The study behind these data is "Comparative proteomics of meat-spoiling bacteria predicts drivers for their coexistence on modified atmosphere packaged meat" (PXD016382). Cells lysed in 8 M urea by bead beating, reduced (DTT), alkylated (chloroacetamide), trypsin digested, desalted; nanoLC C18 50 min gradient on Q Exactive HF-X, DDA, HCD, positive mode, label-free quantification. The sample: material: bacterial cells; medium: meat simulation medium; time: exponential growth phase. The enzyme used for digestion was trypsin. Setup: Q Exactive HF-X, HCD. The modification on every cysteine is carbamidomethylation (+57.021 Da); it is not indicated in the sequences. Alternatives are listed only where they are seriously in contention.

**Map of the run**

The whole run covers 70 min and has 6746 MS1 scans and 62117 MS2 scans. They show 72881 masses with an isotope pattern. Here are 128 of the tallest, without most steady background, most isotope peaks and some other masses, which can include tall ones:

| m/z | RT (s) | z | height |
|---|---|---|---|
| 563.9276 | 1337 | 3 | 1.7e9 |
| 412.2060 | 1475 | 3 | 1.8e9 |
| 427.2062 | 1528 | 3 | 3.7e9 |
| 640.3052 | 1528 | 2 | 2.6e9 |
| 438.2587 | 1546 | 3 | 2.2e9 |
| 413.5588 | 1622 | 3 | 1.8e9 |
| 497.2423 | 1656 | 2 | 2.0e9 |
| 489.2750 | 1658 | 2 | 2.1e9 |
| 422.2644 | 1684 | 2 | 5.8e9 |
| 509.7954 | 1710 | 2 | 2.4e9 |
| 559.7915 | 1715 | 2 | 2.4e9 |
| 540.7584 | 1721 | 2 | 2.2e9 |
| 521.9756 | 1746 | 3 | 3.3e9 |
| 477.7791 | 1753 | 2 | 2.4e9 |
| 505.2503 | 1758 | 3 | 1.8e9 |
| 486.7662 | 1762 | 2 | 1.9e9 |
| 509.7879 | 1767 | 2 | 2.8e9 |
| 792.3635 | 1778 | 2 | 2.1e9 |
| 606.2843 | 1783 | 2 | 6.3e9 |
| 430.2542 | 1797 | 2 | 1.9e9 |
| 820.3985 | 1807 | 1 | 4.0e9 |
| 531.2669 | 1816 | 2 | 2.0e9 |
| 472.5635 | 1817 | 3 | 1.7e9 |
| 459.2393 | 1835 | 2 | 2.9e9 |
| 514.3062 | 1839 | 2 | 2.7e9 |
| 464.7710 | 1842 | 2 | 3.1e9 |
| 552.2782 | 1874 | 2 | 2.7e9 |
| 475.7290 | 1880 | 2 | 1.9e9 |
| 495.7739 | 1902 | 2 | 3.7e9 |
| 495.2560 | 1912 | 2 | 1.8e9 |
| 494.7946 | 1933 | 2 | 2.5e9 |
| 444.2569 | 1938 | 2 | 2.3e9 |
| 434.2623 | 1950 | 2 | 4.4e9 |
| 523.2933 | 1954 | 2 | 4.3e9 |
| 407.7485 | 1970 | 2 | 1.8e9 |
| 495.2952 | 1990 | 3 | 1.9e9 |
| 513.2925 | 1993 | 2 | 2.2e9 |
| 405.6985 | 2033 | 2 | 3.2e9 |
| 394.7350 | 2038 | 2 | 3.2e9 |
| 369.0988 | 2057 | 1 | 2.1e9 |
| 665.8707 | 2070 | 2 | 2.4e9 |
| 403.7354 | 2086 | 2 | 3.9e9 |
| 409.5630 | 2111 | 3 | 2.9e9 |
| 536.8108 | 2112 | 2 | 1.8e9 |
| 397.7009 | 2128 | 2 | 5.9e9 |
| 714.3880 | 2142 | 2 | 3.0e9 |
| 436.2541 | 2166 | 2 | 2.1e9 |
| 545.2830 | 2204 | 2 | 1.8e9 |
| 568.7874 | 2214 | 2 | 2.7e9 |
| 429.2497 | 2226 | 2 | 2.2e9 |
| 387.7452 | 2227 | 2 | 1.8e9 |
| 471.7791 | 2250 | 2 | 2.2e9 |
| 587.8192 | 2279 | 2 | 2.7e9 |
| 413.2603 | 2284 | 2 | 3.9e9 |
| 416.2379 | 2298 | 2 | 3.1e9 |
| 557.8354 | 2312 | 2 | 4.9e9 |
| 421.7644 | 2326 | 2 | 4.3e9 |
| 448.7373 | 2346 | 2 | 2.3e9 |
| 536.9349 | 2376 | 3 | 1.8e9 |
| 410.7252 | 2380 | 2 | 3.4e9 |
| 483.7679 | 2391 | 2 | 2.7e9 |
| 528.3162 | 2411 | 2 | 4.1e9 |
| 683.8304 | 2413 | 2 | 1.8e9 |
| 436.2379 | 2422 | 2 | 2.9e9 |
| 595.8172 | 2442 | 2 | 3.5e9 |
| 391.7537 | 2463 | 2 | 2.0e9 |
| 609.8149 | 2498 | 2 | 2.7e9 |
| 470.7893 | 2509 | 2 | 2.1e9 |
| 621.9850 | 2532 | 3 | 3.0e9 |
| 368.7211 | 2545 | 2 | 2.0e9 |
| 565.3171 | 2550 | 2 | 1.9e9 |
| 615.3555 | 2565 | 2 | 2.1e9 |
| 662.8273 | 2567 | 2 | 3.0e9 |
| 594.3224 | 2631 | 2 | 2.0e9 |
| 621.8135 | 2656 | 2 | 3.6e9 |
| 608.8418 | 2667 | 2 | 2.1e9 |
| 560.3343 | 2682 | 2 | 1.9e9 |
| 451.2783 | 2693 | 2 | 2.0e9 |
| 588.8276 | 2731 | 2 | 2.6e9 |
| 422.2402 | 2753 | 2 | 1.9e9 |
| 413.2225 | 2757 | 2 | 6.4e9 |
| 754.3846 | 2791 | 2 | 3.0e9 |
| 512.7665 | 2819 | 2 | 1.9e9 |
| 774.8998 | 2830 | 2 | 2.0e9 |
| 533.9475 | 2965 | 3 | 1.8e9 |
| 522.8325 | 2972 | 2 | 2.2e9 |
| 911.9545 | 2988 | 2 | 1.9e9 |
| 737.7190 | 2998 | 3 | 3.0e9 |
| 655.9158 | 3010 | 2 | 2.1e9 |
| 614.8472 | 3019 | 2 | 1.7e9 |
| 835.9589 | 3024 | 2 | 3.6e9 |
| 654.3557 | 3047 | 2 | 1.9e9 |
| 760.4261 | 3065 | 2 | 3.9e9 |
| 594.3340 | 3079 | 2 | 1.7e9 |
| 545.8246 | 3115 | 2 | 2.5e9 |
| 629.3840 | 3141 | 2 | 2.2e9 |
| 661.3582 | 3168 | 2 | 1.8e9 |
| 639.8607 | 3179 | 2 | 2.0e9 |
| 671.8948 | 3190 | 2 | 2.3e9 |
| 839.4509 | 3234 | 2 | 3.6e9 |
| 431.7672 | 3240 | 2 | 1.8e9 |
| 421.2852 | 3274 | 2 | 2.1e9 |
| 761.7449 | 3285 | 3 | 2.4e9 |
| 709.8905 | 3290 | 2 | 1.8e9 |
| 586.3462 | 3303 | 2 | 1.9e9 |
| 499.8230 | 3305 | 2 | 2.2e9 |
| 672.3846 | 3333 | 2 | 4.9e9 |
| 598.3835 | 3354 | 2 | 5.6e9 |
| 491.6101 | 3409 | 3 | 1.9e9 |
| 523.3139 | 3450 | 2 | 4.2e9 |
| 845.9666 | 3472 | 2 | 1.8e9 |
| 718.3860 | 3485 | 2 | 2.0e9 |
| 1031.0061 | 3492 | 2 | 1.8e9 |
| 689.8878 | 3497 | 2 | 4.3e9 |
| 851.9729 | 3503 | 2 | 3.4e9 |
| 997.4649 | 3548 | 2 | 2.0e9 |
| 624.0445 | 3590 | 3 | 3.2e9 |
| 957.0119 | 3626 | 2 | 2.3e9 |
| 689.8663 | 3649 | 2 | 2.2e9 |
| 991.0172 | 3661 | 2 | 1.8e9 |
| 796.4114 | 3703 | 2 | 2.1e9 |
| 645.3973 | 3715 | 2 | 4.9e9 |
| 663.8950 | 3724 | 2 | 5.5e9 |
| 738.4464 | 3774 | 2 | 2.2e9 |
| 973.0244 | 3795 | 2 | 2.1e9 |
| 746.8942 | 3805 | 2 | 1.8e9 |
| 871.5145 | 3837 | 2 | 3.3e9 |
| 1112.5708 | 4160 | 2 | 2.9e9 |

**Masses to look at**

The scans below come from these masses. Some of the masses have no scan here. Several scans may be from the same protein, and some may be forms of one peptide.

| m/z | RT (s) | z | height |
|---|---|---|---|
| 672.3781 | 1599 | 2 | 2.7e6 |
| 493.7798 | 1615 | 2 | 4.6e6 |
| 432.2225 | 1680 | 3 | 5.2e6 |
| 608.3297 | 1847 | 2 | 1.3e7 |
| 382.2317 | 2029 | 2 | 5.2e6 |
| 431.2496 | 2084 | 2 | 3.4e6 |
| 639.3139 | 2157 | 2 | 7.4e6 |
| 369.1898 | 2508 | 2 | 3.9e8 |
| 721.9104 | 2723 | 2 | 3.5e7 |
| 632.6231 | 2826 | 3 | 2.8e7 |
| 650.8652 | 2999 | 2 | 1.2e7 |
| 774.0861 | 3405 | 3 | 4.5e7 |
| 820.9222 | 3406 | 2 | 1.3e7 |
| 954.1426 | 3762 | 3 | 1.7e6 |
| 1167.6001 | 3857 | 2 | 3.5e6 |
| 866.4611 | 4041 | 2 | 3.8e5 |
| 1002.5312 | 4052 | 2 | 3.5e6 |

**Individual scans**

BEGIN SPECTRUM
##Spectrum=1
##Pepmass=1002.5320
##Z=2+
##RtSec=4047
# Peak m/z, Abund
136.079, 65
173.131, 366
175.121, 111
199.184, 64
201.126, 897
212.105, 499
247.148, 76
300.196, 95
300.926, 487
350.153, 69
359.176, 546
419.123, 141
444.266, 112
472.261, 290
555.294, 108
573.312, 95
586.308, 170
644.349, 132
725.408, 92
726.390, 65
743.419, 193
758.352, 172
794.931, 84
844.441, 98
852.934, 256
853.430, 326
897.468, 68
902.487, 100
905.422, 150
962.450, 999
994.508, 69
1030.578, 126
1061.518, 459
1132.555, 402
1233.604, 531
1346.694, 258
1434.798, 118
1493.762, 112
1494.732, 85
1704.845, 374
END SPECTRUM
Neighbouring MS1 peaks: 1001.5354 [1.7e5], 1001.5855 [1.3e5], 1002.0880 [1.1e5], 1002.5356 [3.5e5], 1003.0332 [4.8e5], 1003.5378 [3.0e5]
Leading candidate: TVVPNFLTAVGFGDFYTR
How sure: secure
Source protein: Carboxymuconolactone decarboxylase family protein (CKN69_06390, A0A2R8A2S7)
Fragment annotation: 136.08 imm. Y; 173.13 a2; 175.12 y1; 201.13 b2; 212.11 internal-PN; 300.20 b3; 359.18 internal-PNF; 472.26 internal-PNFL; 573.31 internal-PNFLT; 586.31 y4; 644.35 internal-PNFLTA; 758.35 y6; 852.93 y15(2+); 853.43 y15(2+) isotope; 905.42 y7; 962.45 y8; 1061.52 y9; 1132.56 y10; 1233.60 y11; 1346.69 y12; 1493.76 y13; 1704.85 y15

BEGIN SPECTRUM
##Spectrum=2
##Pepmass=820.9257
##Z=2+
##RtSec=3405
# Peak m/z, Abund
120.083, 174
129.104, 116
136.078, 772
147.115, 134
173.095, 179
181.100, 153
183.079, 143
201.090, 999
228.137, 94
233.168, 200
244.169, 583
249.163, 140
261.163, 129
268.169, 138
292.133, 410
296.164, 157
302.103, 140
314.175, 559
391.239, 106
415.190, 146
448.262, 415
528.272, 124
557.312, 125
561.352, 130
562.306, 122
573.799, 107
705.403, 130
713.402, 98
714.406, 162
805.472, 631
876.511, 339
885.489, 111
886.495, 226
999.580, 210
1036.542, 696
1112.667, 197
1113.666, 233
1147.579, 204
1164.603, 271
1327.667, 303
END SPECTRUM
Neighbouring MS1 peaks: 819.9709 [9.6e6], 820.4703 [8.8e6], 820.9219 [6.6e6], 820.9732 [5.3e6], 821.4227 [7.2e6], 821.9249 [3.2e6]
Leading candidate: EAIYQCAPFIGFPK
How sure: secure
Source protein: Carboxymuconolactone decarboxylase family protein (CKN69_06390, A0A2R8A2S7)
Fragment annotation: 120.08 imm. F; 129.10 y1-H2O; 136.08 imm. Y; 147.12 y1; 173.10 a2; 183.08 b2-H2O; 201.09 b2; 233.17 internal-FI-CO; 244.17 y2; 261.16 internal-FI; 292.13 internal-YQ; 296.16 b3-H2O; 314.18 b3; 391.24 y3; 448.26 y4; 561.35 y5; 562.31 internal-PFIGF; 805.47 y7; 876.51 y8; 1036.54 y9; 1147.58 y10-NH3; 1164.60 y10; 1327.67 y11

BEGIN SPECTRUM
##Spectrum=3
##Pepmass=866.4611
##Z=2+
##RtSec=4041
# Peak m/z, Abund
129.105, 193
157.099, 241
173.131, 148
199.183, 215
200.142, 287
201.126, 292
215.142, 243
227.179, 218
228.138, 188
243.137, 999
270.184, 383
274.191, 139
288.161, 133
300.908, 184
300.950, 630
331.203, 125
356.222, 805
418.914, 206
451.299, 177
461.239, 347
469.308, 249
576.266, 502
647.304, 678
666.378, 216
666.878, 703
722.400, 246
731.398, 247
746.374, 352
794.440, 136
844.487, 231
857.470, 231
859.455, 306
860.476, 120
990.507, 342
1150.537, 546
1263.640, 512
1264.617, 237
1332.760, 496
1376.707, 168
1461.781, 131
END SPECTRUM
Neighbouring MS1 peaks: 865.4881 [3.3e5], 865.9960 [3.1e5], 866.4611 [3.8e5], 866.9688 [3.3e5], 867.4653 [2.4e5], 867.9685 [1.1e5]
Leading candidate: ELLILCMLVAN(+0.98)GQEK
How sure: secure
Source protein: Carboxymuconolactone decarboxylase family protein (CKN69_06390, A0A2R8A2S7)
Fragment annotation: 129.11 y1-H2O; 199.18 internal-LL-CO; 215.14 a2; 227.18 internal-LL; 243.14 b2; 356.22 b3; 451.30 b4-H2O; 461.24 y4; 469.31 b4; 576.27 y5; 647.30 y6; 746.37 y7; 857.47 p-H2O(2+); 859.46 y8; 990.51 y9; 1150.54 y10; 1263.64 y11; 1376.71 y12

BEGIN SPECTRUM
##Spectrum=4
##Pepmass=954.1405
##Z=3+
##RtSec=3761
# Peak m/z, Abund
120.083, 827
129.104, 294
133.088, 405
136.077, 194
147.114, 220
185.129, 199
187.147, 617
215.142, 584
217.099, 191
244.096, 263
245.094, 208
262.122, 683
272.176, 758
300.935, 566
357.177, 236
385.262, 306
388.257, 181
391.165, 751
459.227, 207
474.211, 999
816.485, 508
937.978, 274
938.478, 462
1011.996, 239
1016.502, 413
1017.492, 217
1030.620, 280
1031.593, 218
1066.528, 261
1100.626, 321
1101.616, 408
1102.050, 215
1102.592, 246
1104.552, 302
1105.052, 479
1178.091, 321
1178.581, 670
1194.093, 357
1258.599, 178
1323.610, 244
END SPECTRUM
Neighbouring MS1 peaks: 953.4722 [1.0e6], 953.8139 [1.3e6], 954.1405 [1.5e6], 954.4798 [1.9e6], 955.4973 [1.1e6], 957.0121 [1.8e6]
Leading candidate: FNELFGEFPTMDSKDPELMEILQK via the M+2 peak
How sure: probable
Next best: FNELFGEFPTMDSKDPELMEILQ(+0.98)K via the M+1 peak (outside chance)
Source protein: Carboxymuconolactone decarboxylase family protein (CKN69_06390, A0A2R8A2S7)
Fragment annotation (top candidate): 120.08 imm. F; 129.10 y1-H2O; 147.11 y1; 245.09 b2-NH3; 262.12 b2; 388.26 y3; 391.17 b3; 937.98 y16(2+); 938.48 y16(2+) isotope; 1100.63 y9; 1104.55 y19(2+); 1105.05 y19(2+) isotope; 1178.09 y20(2+)

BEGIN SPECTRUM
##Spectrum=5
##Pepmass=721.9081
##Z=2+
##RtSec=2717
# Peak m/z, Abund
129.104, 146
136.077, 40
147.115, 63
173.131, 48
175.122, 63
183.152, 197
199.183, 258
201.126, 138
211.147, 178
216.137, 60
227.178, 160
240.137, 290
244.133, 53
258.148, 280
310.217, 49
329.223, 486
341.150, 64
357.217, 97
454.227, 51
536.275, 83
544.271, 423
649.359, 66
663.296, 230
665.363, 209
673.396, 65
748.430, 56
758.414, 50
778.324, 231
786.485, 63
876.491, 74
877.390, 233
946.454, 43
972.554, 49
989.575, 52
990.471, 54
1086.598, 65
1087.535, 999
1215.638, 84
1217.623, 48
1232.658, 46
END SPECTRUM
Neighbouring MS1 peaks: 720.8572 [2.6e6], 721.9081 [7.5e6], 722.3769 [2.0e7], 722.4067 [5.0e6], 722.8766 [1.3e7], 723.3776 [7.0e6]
Leading candidate: IPDQLQVISSGTGK
How sure: secure
Source protein: Nuclease SbcCD subunit C (CKN69_09355, A0A7Z8CXX8)
Fragment annotation: 129.10 y1-H2O; 147.12 y1; 183.15 a2; 211.15 b2; 341.15 internal-PDQ; 536.28 y6; 649.36 y7; 665.36 y13(2+); 748.43 y8; 876.49 y9; 972.55 y10-NH3; 989.58 y10; 1215.64 y12-NH3; 1232.66 y12

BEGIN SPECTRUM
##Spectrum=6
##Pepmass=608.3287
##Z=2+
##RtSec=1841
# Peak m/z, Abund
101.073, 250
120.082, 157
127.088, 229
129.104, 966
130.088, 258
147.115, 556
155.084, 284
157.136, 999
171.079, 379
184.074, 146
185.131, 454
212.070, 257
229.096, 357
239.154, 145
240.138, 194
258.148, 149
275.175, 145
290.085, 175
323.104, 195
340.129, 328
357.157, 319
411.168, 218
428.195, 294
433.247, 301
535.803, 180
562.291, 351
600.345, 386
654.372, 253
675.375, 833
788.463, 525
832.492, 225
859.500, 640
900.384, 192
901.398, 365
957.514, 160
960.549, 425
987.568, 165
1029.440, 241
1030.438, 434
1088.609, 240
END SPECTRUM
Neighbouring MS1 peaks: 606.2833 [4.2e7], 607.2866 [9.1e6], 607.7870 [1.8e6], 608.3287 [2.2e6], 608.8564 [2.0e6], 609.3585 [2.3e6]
Leading candidate: NNQAIIESAQK
How sure: secure
Source protein: Nuclease SbcCD subunit C (CKN69_09355, A0A7Z8CXX8)
Fragment annotation: 101.07 imm. Q; 129.10 y1-H2O; 130.09 y1-NH3; 147.12 y1; 157.14 internal-AI-CO; 185.13 internal-AI; 212.07 b2-NH3; 229.10 b2; 258.15 y2-NH3; 275.18 y2; 340.13 b3-NH3; 357.16 b3; 411.17 b4-NH3; 428.20 b4; 433.25 y4; 562.29 y5; 654.37 b6; 675.38 y6; 788.46 y7; 859.50 y8; 987.57 y9

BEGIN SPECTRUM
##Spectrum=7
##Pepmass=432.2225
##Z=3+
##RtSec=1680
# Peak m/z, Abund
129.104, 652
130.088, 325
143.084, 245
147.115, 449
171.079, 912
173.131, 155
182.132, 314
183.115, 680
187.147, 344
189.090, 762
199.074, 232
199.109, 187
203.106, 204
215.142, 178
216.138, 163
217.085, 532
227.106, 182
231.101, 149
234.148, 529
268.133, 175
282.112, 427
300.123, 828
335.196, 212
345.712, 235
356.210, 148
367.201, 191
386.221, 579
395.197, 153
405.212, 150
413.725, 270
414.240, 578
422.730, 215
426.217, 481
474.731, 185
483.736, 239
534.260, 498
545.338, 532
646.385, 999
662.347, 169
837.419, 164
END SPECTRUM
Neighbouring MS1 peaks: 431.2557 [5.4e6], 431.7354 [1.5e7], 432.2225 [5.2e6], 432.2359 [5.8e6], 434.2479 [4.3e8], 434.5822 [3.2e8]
Leading candidate: QVTEEERFEK
How sure: favoured
Source protein: Carboxymuconolactone decarboxylase family protein (CKN69_06390, A0A2R8A2S7), if the peptide is right
Fragment annotation: 130.09 y1-NH3; 147.12 y1; 405.21 y3-H2O; 426.22 p-H2O(3+); 474.73 y7-H2O(2+); 483.74 y7(2+); 534.26 y8(2+); 837.42 y6

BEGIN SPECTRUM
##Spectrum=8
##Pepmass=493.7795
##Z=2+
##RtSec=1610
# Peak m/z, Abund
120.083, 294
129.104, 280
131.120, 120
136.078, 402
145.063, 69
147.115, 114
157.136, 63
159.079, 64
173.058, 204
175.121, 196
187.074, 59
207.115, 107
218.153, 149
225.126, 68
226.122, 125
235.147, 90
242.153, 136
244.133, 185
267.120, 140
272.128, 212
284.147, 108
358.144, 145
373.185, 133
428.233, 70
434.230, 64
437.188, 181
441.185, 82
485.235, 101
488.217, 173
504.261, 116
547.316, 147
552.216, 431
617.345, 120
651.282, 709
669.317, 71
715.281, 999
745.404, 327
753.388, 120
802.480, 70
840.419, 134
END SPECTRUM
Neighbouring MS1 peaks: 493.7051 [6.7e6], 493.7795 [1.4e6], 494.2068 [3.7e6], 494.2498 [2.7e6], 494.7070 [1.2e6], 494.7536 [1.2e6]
Leading candidate: LQQLTNNR
How sure: probable
Source protein: Nuclease SbcCD subunit C (CKN69_09355, A0A7Z8CXX8)
Fragment annotation: 175.12 y1; 225.13 b2-NH3; 242.15 b2; 428.23 y7-H2O(2+); 504.26 y4; 617.35 y5; 745.40 y6

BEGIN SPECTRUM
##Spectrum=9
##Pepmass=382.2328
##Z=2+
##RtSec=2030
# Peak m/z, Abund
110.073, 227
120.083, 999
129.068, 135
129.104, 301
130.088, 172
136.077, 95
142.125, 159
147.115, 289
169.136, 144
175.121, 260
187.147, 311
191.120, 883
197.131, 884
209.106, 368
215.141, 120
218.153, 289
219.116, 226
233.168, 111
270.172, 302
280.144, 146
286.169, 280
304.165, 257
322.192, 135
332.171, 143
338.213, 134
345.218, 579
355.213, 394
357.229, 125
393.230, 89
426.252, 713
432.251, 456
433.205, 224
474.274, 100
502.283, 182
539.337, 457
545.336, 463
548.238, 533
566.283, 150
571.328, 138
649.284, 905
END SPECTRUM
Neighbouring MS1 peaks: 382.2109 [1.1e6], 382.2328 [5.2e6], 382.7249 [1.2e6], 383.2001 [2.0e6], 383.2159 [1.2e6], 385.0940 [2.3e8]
Leading candidate: (-17.03)-QILAHAK
How sure: secure
Source protein: Carboxymuconolactone decarboxylase family protein (CKN69_06390, A0A2R8A2S7)
Fragment annotation: 110.07 imm. H; 129.10 y1-H2O; 130.09 y1-NH3; 147.12 y1; 197.13 a2; 218.15 y2; 270.17 y5(2+); 280.14 internal-AHA; 322.19 internal-LAH; 338.21 b3; 355.21 y3; 393.23 internal-LAHA; 426.25 y4; 539.34 y5

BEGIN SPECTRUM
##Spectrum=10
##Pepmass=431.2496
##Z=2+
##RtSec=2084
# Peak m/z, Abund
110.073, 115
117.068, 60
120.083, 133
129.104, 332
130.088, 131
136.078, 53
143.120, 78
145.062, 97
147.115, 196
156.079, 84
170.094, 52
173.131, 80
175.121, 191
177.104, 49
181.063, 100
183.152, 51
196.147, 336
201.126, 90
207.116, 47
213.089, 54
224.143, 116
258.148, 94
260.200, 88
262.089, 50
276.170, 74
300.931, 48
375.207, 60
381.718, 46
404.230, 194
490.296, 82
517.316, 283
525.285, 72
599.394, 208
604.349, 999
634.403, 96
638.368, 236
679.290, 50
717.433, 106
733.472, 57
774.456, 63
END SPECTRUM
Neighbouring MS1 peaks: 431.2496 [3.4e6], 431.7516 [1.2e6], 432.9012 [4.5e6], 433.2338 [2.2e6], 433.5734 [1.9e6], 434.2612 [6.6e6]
Leading candidate: SGLSLQTR
How sure: secure
Source protein: Carboxymuconolactone decarboxylase family protein (CKN69_06390, A0A2R8A2S7)
Fragment annotation: 117.07 a2; 145.06 b2; 173.13 internal-LS-CO; 175.12 y1; 201.13 internal-LS; 258.15 b3; 276.17 y2; 404.23 y3; 517.32 y4; 604.35 y5; 717.43 y6; 774.46 y7

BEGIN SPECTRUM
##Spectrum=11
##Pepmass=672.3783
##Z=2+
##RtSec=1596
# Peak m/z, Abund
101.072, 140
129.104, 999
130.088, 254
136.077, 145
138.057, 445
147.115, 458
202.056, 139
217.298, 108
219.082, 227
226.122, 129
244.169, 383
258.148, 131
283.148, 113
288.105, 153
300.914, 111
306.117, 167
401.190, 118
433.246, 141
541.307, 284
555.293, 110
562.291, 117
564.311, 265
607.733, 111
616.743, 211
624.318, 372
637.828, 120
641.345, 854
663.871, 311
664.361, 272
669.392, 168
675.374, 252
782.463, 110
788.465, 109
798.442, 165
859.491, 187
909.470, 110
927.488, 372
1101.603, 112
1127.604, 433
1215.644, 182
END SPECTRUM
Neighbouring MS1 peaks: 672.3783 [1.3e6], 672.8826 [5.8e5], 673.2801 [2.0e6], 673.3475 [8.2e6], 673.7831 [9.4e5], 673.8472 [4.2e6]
Against scan 6, this peptide measures about 128.10 Da heavier. Recurring here: that scan's y1, y4, y5, y6, y7 and y8. Shifted by that mass: scan 6's b6 to 782.46 (b7 here).
Leading candidate: KNNQAIIESAQK
How sure: secure
Source protein: Nuclease SbcCD subunit C (CKN69_09355, A0A7Z8CXX8)
Fragment annotation: 101.07 imm. Q; 129.10 y1-H2O; 130.09 y1-NH3; 147.12 y1; 226.12 b2-NH3; 258.15 y2-NH3; 433.25 y4; 562.29 y5; 675.37 y6; 782.46 b7; 788.47 y7; 859.49 y8; 1101.60 y10; 1215.64 y11
Probably mixed in: AM(+15.99)SIEEKPEAPK (2+, m/z 673.35): 219.08 b2; 244.17 y2; 306.12 b3; 541.31 y5; 798.44 y7; 927.49 y8; 1127.60 y10

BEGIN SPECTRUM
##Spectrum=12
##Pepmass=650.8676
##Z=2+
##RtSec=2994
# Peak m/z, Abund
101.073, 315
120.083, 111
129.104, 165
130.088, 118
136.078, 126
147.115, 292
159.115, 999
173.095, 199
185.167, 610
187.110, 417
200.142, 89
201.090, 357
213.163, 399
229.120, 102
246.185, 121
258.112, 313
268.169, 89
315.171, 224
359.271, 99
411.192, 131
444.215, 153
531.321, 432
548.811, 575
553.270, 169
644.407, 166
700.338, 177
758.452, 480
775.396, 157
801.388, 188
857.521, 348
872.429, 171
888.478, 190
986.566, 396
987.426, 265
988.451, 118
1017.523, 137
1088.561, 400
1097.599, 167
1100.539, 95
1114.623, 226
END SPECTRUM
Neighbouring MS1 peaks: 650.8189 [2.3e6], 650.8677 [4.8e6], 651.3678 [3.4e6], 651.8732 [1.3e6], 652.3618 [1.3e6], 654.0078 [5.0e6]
Leading candidate: VLAELEEQLEK
How sure: probable
Source protein: Nuclease SbcCD subunit C (CKN69_09355, A0A7Z8CXX8)
Fragment annotation: 101.07 imm. Q; 129.10 y1-H2O; 130.09 y1-NH3; 147.12 y1; 185.17 a2; 213.16 b2; 775.40 y6; 888.48 y7; 1017.52 y8; 1088.56 y9
Probably mixed in: EAIDATFGSFDK (2+, m/z 650.81): 201.09 b2; 553.27 y5; 700.34 y6; 801.39 y7; 872.43 y8; 1100.54 y10

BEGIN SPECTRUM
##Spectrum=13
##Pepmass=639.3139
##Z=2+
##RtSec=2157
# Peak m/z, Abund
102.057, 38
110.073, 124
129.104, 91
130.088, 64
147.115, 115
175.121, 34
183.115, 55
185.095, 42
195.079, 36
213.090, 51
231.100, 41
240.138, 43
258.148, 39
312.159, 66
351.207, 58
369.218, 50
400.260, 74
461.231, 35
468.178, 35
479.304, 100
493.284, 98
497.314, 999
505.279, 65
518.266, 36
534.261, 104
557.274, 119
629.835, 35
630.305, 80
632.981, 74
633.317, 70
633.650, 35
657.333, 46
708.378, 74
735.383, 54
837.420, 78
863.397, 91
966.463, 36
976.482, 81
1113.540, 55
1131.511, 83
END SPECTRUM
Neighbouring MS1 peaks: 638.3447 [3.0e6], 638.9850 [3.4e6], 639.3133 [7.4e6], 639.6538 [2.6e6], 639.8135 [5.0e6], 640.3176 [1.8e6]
Leading candidate: (-17.03)-QVTEEERFEK
How sure: secure
Source protein: Carboxymuconolactone decarboxylase family protein (CKN69_06390, A0A2R8A2S7)
Fragment annotation: 102.06 imm. E; 129.10 y1-H2O; 130.09 y1-NH3; 147.12 y1; 183.12 a2; 258.15 y2-H2O; 312.16 b3; 534.26 y8(2+); 630.31 p-H2O(2+); 708.38 y5; 837.42 y6; 966.46 y7; 1131.51 b9

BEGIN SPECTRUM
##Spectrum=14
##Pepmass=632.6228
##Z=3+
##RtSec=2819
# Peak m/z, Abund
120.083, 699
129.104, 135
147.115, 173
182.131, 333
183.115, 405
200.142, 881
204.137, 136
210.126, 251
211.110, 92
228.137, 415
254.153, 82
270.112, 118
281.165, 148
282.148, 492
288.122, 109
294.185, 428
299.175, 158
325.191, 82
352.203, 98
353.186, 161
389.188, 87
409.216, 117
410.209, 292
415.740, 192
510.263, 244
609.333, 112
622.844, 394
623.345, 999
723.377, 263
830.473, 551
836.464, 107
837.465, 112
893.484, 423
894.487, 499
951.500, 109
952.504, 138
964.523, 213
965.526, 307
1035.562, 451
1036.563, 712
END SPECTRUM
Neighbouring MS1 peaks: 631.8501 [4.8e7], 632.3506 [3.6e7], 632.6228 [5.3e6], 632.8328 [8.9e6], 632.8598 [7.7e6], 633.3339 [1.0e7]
Leading candidate: unassigned

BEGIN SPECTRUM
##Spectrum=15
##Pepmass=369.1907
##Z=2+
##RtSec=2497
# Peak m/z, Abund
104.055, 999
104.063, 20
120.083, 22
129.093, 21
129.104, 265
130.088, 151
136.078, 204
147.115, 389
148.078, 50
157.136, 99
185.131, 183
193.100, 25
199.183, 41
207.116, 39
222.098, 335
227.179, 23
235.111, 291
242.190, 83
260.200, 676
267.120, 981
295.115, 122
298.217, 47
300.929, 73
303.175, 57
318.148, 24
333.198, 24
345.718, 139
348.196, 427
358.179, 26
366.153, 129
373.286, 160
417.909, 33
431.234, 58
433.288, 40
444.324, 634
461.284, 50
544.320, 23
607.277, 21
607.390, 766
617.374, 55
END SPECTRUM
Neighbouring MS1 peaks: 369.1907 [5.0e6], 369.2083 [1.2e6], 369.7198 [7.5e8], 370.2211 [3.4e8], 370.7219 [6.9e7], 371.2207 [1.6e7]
Leading candidate: no confident match

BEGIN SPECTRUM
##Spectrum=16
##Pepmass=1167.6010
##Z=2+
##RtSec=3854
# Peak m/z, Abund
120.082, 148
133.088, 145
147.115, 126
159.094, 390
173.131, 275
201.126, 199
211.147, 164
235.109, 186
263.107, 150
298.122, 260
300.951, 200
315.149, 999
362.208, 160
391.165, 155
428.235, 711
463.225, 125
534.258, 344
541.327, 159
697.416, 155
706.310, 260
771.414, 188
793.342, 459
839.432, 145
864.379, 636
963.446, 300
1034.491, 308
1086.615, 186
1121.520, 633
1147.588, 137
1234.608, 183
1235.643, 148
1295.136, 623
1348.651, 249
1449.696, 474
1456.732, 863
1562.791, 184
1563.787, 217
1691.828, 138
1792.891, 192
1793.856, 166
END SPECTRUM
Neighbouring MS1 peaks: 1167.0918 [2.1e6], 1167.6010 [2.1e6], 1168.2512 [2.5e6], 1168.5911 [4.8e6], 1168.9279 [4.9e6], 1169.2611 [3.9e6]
Leading candidate: WQLLTEITNLSAVASGDGDQSK via the M+1 peak
How sure: secure
Source protein: Nuclease SbcCD subunit C (CKN69_09355, A0A7Z8CXX8)
Fragment annotation: 147.12 y1; 159.09 imm. W; 173.13 internal-LS-CO; 201.13 internal-LS; 298.12 b2-NH3; 315.15 b2; 362.21 y3; 428.24 b3; 534.26 y5; 706.31 y7; 771.41 b6; 793.34 y8; 864.38 y9; 963.45 y10; 1034.49 y11; 1121.52 y12; 1234.61 y13; 1348.65 y14; 1449.70 y15; 1562.79 y16; 1563.79 y16 isotope; 1691.83 y17; 1792.89 y18

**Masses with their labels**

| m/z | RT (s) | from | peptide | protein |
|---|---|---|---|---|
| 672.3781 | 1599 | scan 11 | KNNQAIIESAQK | Nuclease SbcCD subunit C (A0A7Z8CXX8) |
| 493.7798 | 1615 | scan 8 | LQQLTNNR | Nuclease SbcCD subunit C (A0A7Z8CXX8) |
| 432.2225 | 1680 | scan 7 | QVTEEERFEK (uncertain) | Carboxymuconolactone decarboxylase family protein (A0A2R8A2S7), if the peptide is right |
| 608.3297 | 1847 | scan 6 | NNQAIIESAQK | Nuclease SbcCD subunit C (A0A7Z8CXX8) |
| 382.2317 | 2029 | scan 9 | (-17.03)-QILAHAK | Carboxymuconolactone decarboxylase family protein (A0A2R8A2S7) |
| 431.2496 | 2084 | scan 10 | SGLSLQTR | Carboxymuconolactone decarboxylase family protein (A0A2R8A2S7) |
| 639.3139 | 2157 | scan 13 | (-17.03)-QVTEEERFEK | Carboxymuconolactone decarboxylase family protein (A0A2R8A2S7) |
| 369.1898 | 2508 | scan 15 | unknown | - |
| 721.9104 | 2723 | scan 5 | IPDQLQVISSGTGK | Nuclease SbcCD subunit C (A0A7Z8CXX8) |
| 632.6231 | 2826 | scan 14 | unknown | - |
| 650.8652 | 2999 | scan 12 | VLAELEEQLEK | Nuclease SbcCD subunit C (A0A7Z8CXX8) |
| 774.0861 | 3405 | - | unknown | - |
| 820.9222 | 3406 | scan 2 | EAIYQCAPFIGFPK | Carboxymuconolactone decarboxylase family protein (A0A2R8A2S7) |
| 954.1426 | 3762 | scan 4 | FNELFGEFPTMDSKDPELMEILQK via the M+2 peak | Carboxymuconolactone decarboxylase family protein (A0A2R8A2S7) |
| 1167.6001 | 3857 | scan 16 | WQLLTEITNLSAVASGDGDQSK via the M+1 peak | Nuclease SbcCD subunit C (A0A7Z8CXX8) |
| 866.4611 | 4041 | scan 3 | ELLILCMLVAN(+0.98)GQEK | Carboxymuconolactone decarboxylase family protein (A0A2R8A2S7) |
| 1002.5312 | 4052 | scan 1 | TVVPNFLTAVGFGDFYTR | Carboxymuconolactone decarboxylase family protein (A0A2R8A2S7) |

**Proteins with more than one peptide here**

- Scans 1, 2, 3, 4, 9, 10 and 13: 7 peptides of Carboxymuconolactone decarboxylase family protein (CKN69_06390, A0A2R8A2S7). These scans cover residues 11-34, 87-100, 126-135 and 161-208 of its 246 residues. Scan 7 may belong here too.
- Scans 5, 6, 8, 11, 12 and 16: 6 peptides of Nuclease SbcCD subunit C (CKN69_09355, A0A7Z8CXX8). These scans cover residues 816-826, 839-850, 859-880, 903-910 and 1022-1035 of its 1044 residues.